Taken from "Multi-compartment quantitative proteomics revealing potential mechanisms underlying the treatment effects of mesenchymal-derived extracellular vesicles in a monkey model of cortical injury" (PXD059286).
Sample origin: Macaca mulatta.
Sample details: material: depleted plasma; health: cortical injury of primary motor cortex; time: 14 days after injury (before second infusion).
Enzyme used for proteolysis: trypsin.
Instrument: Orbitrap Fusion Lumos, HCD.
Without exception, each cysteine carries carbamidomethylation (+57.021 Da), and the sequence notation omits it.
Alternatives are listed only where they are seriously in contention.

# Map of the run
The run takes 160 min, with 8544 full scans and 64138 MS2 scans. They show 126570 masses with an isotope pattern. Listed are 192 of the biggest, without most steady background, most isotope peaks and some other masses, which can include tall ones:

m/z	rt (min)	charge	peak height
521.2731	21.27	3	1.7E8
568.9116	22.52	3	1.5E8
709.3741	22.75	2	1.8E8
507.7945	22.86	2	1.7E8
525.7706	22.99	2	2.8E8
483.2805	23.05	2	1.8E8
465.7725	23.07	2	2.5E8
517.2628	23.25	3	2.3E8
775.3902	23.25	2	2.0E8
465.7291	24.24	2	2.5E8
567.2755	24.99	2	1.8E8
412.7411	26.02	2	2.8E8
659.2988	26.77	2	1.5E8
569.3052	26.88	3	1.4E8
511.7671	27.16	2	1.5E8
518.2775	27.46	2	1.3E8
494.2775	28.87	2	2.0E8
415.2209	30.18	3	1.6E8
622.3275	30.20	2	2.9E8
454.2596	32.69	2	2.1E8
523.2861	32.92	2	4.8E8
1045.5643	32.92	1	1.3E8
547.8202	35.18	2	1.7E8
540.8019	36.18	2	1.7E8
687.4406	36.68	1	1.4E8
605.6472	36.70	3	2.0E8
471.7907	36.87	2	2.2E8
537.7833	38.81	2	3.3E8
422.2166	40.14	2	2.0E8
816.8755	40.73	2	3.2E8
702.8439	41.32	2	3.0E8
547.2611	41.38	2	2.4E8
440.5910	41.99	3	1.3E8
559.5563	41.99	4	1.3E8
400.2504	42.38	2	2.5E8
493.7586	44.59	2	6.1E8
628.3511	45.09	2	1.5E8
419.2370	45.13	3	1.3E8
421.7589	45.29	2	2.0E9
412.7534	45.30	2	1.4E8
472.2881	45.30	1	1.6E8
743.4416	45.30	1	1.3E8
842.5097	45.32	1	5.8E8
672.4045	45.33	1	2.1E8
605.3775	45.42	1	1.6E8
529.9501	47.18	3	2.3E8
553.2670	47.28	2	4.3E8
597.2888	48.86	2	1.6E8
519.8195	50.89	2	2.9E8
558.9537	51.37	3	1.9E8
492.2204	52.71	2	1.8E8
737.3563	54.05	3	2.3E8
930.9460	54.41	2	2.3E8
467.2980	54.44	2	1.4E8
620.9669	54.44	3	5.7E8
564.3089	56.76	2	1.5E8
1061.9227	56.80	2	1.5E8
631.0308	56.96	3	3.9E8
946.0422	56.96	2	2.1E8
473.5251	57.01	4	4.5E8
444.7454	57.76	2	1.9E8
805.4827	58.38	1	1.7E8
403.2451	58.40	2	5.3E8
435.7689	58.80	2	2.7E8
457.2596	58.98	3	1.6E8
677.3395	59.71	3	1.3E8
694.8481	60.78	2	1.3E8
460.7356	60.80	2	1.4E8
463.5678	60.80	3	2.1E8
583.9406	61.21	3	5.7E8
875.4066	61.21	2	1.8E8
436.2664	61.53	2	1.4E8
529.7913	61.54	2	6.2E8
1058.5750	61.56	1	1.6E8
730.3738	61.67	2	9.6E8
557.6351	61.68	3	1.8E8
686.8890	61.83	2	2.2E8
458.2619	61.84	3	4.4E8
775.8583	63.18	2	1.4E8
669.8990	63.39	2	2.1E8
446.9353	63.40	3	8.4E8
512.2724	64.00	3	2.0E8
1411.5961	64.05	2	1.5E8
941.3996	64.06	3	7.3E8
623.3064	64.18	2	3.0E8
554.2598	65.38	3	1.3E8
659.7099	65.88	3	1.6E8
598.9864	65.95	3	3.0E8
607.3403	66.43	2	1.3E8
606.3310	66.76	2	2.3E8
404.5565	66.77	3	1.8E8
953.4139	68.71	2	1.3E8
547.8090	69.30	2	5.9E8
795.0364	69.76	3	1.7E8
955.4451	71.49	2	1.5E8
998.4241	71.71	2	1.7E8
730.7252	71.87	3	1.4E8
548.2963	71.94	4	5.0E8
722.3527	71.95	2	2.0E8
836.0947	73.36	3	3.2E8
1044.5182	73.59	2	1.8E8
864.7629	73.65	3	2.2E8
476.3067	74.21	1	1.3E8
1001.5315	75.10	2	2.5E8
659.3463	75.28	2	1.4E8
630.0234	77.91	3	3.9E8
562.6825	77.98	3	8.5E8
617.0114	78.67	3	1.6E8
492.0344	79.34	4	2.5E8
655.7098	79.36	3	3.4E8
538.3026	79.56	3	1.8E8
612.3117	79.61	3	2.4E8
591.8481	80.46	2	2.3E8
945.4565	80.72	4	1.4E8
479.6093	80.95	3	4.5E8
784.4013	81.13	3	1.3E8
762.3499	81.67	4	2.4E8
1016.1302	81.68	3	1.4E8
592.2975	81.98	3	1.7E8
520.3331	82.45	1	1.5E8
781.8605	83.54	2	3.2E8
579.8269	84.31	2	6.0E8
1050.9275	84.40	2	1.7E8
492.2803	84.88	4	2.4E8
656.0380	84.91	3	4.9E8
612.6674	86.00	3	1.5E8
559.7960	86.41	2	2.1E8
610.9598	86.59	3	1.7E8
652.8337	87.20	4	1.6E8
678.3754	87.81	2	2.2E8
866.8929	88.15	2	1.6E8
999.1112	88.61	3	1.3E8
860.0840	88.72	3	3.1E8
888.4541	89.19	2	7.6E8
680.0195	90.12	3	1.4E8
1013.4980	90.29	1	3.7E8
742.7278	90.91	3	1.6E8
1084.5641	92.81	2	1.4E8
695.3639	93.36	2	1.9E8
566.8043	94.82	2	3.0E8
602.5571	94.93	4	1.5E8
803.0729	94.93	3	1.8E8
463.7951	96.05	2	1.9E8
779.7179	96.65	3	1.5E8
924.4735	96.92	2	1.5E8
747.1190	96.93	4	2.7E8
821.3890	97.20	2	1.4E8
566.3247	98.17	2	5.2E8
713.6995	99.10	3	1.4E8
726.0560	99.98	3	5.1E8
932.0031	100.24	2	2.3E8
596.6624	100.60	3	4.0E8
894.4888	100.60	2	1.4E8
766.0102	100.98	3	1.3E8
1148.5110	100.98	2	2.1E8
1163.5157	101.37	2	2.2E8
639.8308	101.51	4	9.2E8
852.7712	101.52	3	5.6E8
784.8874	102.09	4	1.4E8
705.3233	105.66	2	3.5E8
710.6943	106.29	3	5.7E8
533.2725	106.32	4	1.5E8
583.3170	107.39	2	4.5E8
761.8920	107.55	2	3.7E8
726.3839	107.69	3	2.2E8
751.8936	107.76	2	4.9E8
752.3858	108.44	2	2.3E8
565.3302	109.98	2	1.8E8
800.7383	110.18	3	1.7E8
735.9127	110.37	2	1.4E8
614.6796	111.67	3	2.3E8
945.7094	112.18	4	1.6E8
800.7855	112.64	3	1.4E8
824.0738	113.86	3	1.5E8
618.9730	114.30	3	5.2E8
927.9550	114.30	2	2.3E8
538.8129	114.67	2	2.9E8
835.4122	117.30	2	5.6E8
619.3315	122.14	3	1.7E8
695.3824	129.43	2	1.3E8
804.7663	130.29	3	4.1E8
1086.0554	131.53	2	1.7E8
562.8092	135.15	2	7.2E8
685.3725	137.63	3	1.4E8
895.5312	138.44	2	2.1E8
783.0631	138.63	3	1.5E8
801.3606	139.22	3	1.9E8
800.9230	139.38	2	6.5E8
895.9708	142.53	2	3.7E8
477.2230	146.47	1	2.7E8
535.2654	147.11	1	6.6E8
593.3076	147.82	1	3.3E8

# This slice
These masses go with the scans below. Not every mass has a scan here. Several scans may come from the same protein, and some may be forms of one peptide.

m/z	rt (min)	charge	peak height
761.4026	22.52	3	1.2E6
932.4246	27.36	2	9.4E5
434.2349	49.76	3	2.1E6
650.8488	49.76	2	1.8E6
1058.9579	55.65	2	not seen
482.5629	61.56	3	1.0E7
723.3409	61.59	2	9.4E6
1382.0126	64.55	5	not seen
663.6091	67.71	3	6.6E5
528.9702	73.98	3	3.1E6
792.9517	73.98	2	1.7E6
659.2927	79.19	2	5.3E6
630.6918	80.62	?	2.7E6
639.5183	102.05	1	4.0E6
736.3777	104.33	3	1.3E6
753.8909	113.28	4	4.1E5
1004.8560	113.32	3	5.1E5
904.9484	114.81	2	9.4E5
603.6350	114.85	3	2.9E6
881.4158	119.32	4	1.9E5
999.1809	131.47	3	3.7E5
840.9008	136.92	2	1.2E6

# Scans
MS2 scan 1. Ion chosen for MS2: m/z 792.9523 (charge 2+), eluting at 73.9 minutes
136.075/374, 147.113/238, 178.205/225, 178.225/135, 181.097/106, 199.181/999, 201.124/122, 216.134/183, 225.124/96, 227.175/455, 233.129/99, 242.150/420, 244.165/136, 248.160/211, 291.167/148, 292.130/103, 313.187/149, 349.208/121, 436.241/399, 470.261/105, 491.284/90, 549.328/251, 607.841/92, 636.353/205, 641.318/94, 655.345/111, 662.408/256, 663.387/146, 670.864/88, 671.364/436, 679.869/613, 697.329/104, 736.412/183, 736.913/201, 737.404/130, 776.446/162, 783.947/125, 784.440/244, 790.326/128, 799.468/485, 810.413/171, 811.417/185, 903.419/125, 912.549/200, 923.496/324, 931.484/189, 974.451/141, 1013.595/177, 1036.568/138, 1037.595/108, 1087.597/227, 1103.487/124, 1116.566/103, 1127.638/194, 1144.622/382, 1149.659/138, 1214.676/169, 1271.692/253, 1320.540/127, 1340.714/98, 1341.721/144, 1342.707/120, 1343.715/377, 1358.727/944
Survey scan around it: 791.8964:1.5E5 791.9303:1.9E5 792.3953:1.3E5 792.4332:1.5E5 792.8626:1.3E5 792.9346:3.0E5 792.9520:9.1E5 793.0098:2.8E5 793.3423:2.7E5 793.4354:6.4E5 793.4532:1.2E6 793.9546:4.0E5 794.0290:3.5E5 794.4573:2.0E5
Proposed peptides:
1. LLGSSNLPALASQSVK, 0.90
Matched peaks: a2 199.18, y14 1358.73, y14++ 679.87, b2 227.18, y14-NH3++ 671.36, prec-NH3++ 784.44, y1 147.11, y15++ 13C 736.91, y11 1127.64, y15++ 736.41, y10 1013.60, y12 1214.68, y14-H2O 13C 1341.72, prec-H2O++ 783.95, b11 1037.60, y14-H2O 1340.71, y12++ 607.84, y14-H2O++ 670.86
Apparently also in the isolation window: NLRWTPYQGCEALCCPEPK/3 at m/z 793.69, with y2 244.17, y4 470.26, y6 790.33, b7 931.48, y9 1103.49, y11 1320.54

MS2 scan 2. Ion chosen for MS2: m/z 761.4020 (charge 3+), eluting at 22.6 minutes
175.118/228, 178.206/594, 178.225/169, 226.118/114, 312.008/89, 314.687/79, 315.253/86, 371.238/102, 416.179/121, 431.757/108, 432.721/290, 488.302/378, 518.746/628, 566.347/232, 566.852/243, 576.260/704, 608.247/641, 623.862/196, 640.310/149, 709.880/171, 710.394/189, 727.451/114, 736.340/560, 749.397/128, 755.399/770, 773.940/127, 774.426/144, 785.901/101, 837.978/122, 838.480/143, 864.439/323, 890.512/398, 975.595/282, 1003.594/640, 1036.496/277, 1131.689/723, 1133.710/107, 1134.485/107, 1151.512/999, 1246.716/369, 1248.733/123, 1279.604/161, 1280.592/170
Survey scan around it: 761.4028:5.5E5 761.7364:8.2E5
Proposed peptides:
1. LPKKLHTDVVDNGGNFSVGER, 0.60
Matched peaks: y11 1151.51, prec-H2O+++ 755.40, b10 1131.69, y11++ 576.26, y10++ 518.75, b11 1246.72, y10 1036.50, b10++ 13C 566.85, b10++ 566.35, y1 175.12, b11++ 623.86, y11-NH3 1134.49

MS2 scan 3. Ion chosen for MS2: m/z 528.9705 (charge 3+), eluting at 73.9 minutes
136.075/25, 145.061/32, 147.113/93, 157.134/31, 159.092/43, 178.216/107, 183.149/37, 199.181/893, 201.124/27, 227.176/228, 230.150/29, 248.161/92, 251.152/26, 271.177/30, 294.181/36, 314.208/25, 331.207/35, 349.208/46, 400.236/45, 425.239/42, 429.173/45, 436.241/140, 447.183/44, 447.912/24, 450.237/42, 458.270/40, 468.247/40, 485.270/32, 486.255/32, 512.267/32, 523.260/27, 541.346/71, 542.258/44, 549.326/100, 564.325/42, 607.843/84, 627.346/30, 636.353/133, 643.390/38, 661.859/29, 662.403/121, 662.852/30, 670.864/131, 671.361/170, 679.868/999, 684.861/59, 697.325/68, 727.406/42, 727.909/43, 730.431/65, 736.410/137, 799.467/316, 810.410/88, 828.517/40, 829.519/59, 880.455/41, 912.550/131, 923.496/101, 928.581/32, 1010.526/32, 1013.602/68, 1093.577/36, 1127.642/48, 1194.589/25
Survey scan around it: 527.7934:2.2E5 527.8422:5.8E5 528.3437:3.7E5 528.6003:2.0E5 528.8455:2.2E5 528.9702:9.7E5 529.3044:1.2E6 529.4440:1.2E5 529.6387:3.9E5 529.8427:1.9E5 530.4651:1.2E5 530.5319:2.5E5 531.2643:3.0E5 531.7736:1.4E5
Same neutral mass as scan 1, in a different charge state and at about the same time. The peaks in common include that scan's b2, y1, y10, y11, y12++, y14++ and y15++.
Proposed peptides:
1. LLGSSNLPALASQSVK, 0.90
Matched peaks: y14++ 679.87, a2 199.18, b2 227.18, y14-NH3++ 671.36, y15++ 736.41, y14-H2O++ 670.86, y1 147.11, y12++ 607.84, y10 1013.60, y11 1127.64, y15-H2O++ 13C 727.91, y11++ 564.33, y15-H2O++ 727.41, internal GS 145.06

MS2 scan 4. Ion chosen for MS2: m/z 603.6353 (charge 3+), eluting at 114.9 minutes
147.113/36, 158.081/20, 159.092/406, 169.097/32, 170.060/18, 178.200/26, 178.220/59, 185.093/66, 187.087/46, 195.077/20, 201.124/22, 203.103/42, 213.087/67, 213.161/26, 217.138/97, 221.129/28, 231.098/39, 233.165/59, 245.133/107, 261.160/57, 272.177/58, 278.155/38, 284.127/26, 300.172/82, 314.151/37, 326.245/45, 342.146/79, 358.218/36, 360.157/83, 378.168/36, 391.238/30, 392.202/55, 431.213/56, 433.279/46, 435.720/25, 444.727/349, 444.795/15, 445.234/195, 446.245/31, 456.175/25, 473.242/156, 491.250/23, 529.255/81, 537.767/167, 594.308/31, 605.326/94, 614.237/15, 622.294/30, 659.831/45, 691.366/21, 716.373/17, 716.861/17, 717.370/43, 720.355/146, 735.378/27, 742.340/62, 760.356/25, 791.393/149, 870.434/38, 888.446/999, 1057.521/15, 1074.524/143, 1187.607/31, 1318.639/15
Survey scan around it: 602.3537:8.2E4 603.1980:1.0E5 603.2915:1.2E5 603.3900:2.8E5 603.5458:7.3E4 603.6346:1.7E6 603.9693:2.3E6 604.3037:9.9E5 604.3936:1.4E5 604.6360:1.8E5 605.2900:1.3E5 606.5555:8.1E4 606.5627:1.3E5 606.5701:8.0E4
Proposed peptides:
1. ETFLMLWPADGDASKK, 0.99
Matched peaks: y9 888.45, Imm-W 159.09, y9++ 444.73, y10++ 537.77, b4-H2O 473.24, y8 791.39, y7 720.36, y10 1074.52, internal LM 245.13, internal LM-CO 217.14, y6 605.33, b3-H2O 360.16, internal LW 300.17, y10-NH3++ 529.26, b2-H2O 213.09, internal FL-CO 233.17, internal LW-CO 272.18, internal FL 261.16, internal MLW 431.21, internal FLM 392.20, y4 433.28, y12++ 659.83, b6-H2O 717.37, a2 203.10, b2 231.10, y9-H2O 870.43, internal LML 358.22, b3 378.17, y1 147.11, internal PA 169.10, y11++ 594.31, y11 1187.61, b5 622.29, b6 735.38, internal PAD 284.13, internal PADGD 456.18, y9-H2O++ 435.72, b4 491.25, y13++ 716.37

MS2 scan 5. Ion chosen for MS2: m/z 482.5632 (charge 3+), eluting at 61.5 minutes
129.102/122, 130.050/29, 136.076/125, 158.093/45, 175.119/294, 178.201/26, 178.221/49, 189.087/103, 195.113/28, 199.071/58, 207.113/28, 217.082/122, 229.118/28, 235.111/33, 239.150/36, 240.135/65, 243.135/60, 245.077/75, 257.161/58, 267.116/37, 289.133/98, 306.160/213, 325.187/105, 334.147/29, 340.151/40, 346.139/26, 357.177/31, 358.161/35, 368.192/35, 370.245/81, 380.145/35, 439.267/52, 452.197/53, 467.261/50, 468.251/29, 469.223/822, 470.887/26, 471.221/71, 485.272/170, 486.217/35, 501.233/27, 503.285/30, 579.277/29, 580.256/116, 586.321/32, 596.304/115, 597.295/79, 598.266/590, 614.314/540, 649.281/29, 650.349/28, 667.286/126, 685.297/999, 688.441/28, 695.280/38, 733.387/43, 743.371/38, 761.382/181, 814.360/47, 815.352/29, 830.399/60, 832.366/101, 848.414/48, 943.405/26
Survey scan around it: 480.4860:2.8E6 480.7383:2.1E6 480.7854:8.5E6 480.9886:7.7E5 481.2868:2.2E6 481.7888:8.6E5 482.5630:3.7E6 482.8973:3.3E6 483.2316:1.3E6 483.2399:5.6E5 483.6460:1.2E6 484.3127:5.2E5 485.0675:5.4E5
Proposed peptides:
1. KQLDEFSEYMR, 0.99
Matched peaks: y5 685.30, y3 469.22, y4 598.27, b5 614.31, y1 175.12, y2 306.16, b6 761.38, b4 485.27, y5-H2O 667.29, Imm-Y 136.08, internal SE 217.08, y4-H2O 580.26, b5-H2O 596.30, internal SE-CO 189.09, y6 832.37, y2-NH3 289.13, b3 370.25, internal DE 245.08, b2-NH3 240.14, b7-H2O 830.40, internal SE-H2O 199.07, b2 257.16, y3-NH3 452.20, b4-H2O 467.26, b7 848.41, y6-H2O 814.36, y1-NH3 158.09, a6 733.39, internal LDE-H2O 340.15, b6-H2O 743.37, b2-H2O 239.15, internal LDE 358.16, internal SEY 380.15, internal QLDE 486.22, a5 586.32, internal QLD 357.18, y5-H2O++ 334.15, internal LD 229.12, y7-H2O 943.41

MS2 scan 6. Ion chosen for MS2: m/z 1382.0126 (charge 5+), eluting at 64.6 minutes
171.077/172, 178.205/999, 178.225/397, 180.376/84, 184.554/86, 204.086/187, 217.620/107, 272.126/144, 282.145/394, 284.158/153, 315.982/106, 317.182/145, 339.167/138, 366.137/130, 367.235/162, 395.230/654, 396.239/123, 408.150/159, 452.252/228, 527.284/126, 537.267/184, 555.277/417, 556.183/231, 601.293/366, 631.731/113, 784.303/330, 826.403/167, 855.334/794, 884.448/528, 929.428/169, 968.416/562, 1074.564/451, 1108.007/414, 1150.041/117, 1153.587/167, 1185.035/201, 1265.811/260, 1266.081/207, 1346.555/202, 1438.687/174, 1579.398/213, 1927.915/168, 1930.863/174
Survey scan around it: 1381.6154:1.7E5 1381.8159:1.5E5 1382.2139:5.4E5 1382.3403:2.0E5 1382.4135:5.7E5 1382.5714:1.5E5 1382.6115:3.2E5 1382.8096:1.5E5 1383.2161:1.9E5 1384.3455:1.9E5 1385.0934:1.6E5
Proposed peptides: unknown

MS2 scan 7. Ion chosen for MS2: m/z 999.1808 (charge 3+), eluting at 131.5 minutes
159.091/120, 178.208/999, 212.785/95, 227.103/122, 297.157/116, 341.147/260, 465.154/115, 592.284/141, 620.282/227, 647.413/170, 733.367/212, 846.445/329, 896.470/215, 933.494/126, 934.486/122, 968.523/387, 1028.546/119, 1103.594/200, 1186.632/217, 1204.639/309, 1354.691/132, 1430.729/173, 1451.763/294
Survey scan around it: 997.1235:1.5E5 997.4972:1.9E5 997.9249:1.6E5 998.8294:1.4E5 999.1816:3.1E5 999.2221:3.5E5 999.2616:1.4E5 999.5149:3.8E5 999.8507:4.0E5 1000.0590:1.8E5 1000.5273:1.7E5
Proposed peptides:
1. (pyro)-QAVGSGHLLSLGTPENPSWLSLHLQDQK, 0.90
Matched peaks: y8 968.52, b9 846.45, b13 1204.64, y12 1451.76, internal PEN 341.15, b7 620.28, b13-H2O 1186.63, y15++ 896.47, b8 733.37, b12 1103.59, b15 1430.73, a7 592.28, y11 1354.69, b10 933.49, internal PE 227.10, Imm-W 159.09, b11-H2O 1028.55

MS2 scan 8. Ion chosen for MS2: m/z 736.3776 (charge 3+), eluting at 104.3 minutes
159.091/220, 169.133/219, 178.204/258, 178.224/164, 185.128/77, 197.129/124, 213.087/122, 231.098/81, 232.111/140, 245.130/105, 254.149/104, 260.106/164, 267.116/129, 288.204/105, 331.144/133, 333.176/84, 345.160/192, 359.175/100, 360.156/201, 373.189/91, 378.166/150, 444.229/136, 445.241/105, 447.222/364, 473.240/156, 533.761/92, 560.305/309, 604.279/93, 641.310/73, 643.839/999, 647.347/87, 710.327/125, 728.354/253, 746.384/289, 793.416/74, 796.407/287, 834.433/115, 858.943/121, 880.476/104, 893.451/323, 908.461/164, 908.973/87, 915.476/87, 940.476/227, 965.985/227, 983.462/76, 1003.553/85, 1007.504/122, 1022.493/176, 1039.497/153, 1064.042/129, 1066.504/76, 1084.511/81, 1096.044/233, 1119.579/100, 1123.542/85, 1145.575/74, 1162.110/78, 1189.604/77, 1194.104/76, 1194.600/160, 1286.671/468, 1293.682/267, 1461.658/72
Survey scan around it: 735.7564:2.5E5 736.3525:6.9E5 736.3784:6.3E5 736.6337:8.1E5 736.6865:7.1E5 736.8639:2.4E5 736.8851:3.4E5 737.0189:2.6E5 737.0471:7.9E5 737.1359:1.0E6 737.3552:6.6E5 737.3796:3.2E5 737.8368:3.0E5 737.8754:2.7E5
Against scan 4, the neutral mass is about 398.23 Da heavier. Shared peaks include scan 4's b2 and b3. Moved by the same mass, divided by the ion's charge: that scan's y6 to 1003.55 (y9 here), y9 to 1286.67 (y12 here), y9++ to 643.84 (y12++ here), y11++ to 793.42 (y14++ here), y12++ to 858.94 (y15++ here).
Proposed peptides:
1. ETFLMLWPADGDASKKELR, 0.90
Matched peaks: y12++ 643.84, y12 1286.67, Imm-W 159.09, b3-H2O 360.16, b4-H2O 473.24, b3 378.17, b2-H2O 213.09, y15++ 858.94, y2 288.20, b5-H2O 604.28, y16++ 915.48, y9 1003.55, b2 231.10, y14++ 793.42
Apparently also in the isolation window: EGFGHLSPTGTTEFWLGNEK/3 at m/z 736.35, with y4 447.22, y5 560.31, y6 746.38, y7 893.45, b10 983.46, y8 1022.49, b11 1084.51, y9 1123.54, b14 1461.66

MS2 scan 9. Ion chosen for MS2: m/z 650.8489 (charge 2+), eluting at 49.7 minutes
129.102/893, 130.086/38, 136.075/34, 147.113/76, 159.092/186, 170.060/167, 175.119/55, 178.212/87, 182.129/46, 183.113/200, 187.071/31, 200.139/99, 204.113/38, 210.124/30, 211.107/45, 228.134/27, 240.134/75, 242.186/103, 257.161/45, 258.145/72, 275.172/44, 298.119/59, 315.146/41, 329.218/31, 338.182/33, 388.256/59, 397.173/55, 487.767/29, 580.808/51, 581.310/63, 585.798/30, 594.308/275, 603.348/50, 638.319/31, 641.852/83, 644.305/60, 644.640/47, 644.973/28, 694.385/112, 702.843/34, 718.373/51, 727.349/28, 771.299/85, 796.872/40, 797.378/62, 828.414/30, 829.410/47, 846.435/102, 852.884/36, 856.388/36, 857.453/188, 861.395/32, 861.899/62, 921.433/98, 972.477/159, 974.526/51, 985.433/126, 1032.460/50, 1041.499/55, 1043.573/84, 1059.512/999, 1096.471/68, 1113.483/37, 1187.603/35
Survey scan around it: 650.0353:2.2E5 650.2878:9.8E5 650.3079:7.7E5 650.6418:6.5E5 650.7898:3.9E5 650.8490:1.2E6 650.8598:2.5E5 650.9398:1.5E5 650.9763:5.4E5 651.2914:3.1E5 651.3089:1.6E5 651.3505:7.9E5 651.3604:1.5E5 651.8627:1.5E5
Proposed peptides:
1. IKSDYSYVLGR, 0.99
Matched peaks: y9 1059.51, y10++ 594.31, y7 857.45, y8 972.48, y6 694.39, b2 242.19, y9-H2O 1041.50, y1 175.12, y10 1187.60, Imm-Y 136.08, b3 329.22, y10-NH3++ 585.80
Apparently also in the isolation window: QVEGMEDWKQDSQLQK/3 at m/z 650.31, with y1 147.11, b2 228.13, y2 275.17, y3 388.26, y5 603.35, y6 718.37, y7 846.44, y8 974.53

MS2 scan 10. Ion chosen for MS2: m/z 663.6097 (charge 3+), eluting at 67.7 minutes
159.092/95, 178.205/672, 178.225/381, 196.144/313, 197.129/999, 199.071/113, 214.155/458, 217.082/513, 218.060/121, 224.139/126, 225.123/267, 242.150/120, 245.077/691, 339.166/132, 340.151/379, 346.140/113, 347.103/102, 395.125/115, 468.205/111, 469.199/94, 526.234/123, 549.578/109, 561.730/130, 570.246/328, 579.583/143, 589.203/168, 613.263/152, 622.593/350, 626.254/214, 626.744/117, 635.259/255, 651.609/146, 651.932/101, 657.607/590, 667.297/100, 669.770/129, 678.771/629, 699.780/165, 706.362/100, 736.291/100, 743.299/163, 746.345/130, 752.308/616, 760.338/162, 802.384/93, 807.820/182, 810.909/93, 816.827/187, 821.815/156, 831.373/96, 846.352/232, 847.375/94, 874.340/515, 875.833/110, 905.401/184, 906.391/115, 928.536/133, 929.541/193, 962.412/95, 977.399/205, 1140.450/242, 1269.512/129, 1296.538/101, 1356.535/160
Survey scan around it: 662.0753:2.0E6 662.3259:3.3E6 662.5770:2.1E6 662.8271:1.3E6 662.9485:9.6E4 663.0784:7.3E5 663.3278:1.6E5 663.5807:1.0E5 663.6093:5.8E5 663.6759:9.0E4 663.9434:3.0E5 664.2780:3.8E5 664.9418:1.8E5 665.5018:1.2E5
Proposed peptides:
1. QLDEFSEYMRTHGCES, 0.99
Matched peaks: internal DE 245.08, y11++ 678.77, y12++ 752.31, prec-H2O+++ 657.61, y14++ 874.34, y2-H2O 217.08, a2 214.16, b3-NH3 340.15, b2-NH3 225.12, y10++ 635.26, y9 1140.45, y7 846.35, y10-H2O++ 626.25, y8 977.40, y13++ 816.83, y13-H2O++ 807.82, y5 589.20, y12-H2O++ 743.30, b12-H2O++ 760.34, y11 1356.54, b3-H2O 339.17, y9-H2O++ 561.73, y11-H2O++ 669.77, y10 1269.51, b2-H2O 224.14, internal GC 218.06, b2 242.15, y10-NH3++ 626.74, y3 395.13, b4-H2O 468.21, internal GCE 347.10, b4-NH3 469.20

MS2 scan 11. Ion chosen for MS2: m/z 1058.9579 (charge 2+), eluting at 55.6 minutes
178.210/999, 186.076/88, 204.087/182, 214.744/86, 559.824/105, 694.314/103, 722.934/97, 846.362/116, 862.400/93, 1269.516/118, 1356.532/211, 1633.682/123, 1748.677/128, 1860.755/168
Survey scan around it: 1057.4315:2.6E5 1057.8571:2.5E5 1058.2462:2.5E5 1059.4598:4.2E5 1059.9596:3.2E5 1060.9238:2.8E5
Against scan 10, the neutral mass is about 128.09 Da heavier. The peaks in common include that scan's y7, y10 and y11.
Proposed peptides:
1. KQLDEFSEYMRTHGCES, 0.90
Matched peaks: y11 1356.53, y15 1860.76, y10 1269.52, y7 846.36

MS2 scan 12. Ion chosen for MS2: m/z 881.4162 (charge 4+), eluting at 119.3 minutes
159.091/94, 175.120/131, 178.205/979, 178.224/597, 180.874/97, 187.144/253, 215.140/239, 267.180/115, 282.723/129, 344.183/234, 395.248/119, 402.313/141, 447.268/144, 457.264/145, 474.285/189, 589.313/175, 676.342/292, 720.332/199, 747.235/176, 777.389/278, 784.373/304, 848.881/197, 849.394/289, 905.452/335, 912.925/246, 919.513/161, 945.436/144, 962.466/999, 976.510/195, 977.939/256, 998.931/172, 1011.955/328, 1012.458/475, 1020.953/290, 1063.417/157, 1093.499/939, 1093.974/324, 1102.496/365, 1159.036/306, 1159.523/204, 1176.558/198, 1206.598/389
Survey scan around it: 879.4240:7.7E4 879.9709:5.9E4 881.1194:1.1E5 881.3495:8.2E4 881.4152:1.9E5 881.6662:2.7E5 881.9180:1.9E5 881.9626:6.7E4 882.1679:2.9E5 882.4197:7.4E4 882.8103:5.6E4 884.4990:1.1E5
Proposed peptides:
1. FISHATCHDSLGLQEQESYLIMGQTSDLWR, 0.99
Matched peaks: y8 962.47, y9 1093.50, b18-NH3++ 1012.46, y10 1206.60, b19++ 1102.50, y7 905.45, b18-H2O++ 1011.96, b19-NH3++ 1093.97, b20++ 1159.04, b14++ 784.37, y5 676.34, b18++ 1020.95, y6 777.39, b16++ 912.93, b13++ 720.33, b15++ 848.88, y3 474.29, y4 589.31, y3-NH3 457.26, y8-NH3 945.44, y1 175.12, Imm-W 159.09

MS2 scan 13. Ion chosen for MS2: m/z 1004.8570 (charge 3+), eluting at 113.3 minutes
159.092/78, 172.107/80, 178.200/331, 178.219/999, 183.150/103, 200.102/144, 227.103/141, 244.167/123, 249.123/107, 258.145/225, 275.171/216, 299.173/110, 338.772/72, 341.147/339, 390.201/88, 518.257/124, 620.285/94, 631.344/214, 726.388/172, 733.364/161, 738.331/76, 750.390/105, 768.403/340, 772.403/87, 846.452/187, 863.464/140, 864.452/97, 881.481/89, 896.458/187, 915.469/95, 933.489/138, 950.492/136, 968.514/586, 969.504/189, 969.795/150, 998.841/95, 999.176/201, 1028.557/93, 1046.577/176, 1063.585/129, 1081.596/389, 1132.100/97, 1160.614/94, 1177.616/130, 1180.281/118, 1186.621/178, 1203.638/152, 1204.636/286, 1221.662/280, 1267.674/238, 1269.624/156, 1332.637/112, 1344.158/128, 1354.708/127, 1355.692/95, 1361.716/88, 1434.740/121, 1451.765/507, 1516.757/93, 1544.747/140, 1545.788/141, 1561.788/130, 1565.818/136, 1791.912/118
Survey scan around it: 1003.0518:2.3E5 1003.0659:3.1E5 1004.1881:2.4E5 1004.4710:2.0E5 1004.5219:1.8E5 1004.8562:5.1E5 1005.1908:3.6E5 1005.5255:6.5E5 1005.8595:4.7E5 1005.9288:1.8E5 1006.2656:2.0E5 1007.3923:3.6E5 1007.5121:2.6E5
Against scan 7, the neutral mass is about 17.03 Da heavier. Shared peaks include that scan's y8, y11, y12 and y15++. Shifted by that mass: that scan's b8 to 750.39, b9 to 863.46, b13 to 1221.66.
Proposed peptides:
1. QAVGSGHLLSLGTPENPSWLSLHLQDQK, 0.99
Matched peaks: y8 968.51, y12 1451.77, y9 1081.60, y6 768.40, internal PEN 341.15, b13-NH3 1204.64, b13 1221.66, y10 1267.67, y2-NH3 258.15, y2 275.17, y5 631.34, prec-NH3+++ 999.18, y15++ 896.46, b9-NH3 846.45, b11-NH3 1046.58, y12++ 726.39, b8-NH3 733.36, b13-H2O 1203.64, b2 200.10, internal PE 227.10, b9 863.46, b16-NH3 1544.75, b10-NH3 933.49, y13 1565.82, b10 950.49, b16 1561.79, b11 1063.59, y11 1354.71, y4 518.26, y12-NH3 1434.74, y15 1791.91, b3 299.17, b8 750.39, y7-NH3 864.45, y20++ 1132.10, prec-H2O+++ 998.84, b7-NH3 620.29, y7 881.48, y3 390.20, b16-H2O++ 772.40, a2 172.11, Imm-W 159.09

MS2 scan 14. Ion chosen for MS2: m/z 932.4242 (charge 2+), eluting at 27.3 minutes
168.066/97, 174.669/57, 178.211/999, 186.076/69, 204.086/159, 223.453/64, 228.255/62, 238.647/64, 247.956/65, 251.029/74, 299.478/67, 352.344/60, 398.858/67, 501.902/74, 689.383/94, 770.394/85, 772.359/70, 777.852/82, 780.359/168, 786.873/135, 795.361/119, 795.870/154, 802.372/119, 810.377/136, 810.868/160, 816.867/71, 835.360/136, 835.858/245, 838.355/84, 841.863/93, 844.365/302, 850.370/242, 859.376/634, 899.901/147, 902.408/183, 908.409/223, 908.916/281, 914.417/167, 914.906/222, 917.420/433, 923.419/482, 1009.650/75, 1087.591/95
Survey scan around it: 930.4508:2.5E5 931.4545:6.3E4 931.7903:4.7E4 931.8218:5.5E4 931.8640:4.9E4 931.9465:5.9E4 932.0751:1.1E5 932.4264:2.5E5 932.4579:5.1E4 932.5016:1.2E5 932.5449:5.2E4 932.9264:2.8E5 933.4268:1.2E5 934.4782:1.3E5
Proposed peptides: unassigned

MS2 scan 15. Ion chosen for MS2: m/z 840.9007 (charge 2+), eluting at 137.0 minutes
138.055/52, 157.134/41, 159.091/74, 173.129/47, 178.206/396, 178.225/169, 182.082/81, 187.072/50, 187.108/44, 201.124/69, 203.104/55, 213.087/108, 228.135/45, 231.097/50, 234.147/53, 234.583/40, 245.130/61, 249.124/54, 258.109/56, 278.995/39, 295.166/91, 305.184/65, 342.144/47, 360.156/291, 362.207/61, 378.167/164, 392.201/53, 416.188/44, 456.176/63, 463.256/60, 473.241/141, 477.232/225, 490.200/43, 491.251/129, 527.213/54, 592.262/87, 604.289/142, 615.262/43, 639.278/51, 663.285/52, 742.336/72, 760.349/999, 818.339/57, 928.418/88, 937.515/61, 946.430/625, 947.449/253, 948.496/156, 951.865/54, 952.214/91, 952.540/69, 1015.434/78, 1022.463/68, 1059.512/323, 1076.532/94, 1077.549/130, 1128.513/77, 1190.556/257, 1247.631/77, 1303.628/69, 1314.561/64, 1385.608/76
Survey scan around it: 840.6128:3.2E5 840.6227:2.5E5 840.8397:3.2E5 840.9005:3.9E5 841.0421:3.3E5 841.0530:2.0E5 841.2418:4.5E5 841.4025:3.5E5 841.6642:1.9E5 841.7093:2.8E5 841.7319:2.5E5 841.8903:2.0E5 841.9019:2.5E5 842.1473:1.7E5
Compared with scan 4, this peptide measures about 128.10 Da lighter. Shared peaks include that scan's b2, b3 and b4. Shifted by that mass: that scan's y4 to 305.18 (y3 here), y6 to 477.23 (y5 here), y7 to 592.26 (y6 here), y9 to 760.35 (y8 here), y10 to 946.43 (y9 here).
Proposed peptides:
1. ETFLMLWPADGDASK, 0.99
Matched peaks: y8 760.35, y9 946.43, y10 1059.51, b3-H2O 360.16, y11 1190.56, y5 477.23, b3 378.17, b4-H2O 473.24, b4 491.25, b2-H2O 213.09, y9-H2O 928.42, y6 592.26, Imm-W 159.09, y8-H2O 742.34, y12 1303.63, y3 305.18, internal PADGD 456.18, internal TFL 362.21, a4 463.26, a2 203.10, internal TF 249.12, internal PADGDA 527.21, internal FLM 392.20, y2 234.15, b2 231.10, internal AD 187.07

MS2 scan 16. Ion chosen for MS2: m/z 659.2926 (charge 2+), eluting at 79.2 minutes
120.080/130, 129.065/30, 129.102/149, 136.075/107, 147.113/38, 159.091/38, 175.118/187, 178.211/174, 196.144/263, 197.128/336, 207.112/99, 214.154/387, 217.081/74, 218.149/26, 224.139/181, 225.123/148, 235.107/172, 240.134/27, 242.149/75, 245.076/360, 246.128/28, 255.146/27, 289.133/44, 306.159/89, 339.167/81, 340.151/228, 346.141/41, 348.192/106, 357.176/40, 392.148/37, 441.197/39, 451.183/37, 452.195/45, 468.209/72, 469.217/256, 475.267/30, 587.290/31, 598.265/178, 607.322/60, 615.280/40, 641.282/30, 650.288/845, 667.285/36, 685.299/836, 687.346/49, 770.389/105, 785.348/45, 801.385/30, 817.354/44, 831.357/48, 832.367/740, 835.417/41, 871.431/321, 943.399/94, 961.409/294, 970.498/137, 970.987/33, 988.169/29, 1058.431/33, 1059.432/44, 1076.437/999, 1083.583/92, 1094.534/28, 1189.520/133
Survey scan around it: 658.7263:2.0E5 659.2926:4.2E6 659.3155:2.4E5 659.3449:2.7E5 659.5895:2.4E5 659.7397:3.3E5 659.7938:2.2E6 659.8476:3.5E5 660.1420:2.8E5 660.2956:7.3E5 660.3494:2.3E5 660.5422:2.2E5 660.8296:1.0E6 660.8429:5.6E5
Against scan 5, this peptide measures about 128.10 Da lighter. Recurring here: that scan's y1, y2, y3, y4, y5 and y6. Shifted by that mass: that scan's b3 to 242.15 (b2 here), b4 to 357.18 (b3 here).
Proposed peptides:
1. QLDEFSEYMR, 0.99
Matched peaks: y8 1076.44, prec-H2O++ 650.29, y5 685.30, y6 832.37, a2 214.15, internal DE 245.08, y7 961.41, y3 469.22, b3-NH3 340.15, y1 175.12, b2-H2O 224.14, y4 598.27, internal FS 235.11, b2-NH3 225.12, y9 1189.52, Imm-F 120.08, Imm-Y 136.08, internal FS-CO 207.11, y7-H2O 943.40, y2 306.16, b3-H2O 339.17, b2 242.15, internal SE 217.08, b4-H2O 468.21, b7-H2O 831.36, y3-NH3 452.20, y2-NH3 289.13, b3 357.18, b5-H2O 615.28, internal DEF 392.15, y5-H2O 667.29, y8-H2O 1058.43

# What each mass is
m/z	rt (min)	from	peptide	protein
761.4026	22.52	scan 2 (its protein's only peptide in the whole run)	LPKKLHTDVVDNGGNFSVGER (uncertain)	Multidrug resistance-associated protein 8 (G7NP93), if the peptide is right (rests on one peptide)
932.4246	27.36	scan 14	unknown	-
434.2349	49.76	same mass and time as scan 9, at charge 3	IKSDYSYVLGR	Complement C3 (A0A1D5QCC0)
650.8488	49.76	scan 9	IKSDYSYVLGR	Complement C3 (A0A1D5QCC0)
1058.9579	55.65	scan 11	KQLDEFSEYMRTHGCES	Complement C3 (A0A1D5QCC0)
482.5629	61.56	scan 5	KQLDEFSEYMR	Complement C3 (A0A1D5QCC0)
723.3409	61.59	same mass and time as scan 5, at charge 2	KQLDEFSEYMR	Complement C3 (A0A1D5QCC0)
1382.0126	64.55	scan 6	unknown	-
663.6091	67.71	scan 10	QLDEFSEYMRTHGCES	Complement C3 (A0A1D5QCC0)
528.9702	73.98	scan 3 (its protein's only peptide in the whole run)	LLGSSNLPALASQSVK	CIROP (rests on one peptide)
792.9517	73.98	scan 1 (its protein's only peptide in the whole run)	LLGSSNLPALASQSVK	CIROP (rests on one peptide)
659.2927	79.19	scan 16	QLDEFSEYMR	Complement C3 (A0A1D5QCC0)
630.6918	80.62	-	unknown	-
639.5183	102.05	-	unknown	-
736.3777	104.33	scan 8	ETFLMLWPADGDASKKELR	Complement C3 (A0A1D5QCC0)
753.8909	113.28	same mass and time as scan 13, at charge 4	QAVGSGHLLSLGTPENPSWLSLHLQDQK	SHBG
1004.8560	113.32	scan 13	QAVGSGHLLSLGTPENPSWLSLHLQDQK	SHBG
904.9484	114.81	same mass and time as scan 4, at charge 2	ETFLMLWPADGDASKK	Complement C3 (A0A1D5QCC0)
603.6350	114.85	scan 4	ETFLMLWPADGDASKK	Complement C3 (A0A1D5QCC0)
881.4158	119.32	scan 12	FISHATCHDSLGLQEQESYLIMGQTSDLWR	Complement C3 (A0A1D5QCC0)
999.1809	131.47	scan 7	(pyro)-QAVGSGHLLSLGTPENPSWLSLHLQDQK	SHBG
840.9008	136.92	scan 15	ETFLMLWPADGDASK	Complement C3 (A0A1D5QCC0)

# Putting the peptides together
- Scans 4, 5, 8, 9, 10, 11, 12, 15 and 16: 9 peptides of Complement C3 (LOC714514, A0A1D5QCC0). These scans cover residues 1671-1747 of its 1747 residues.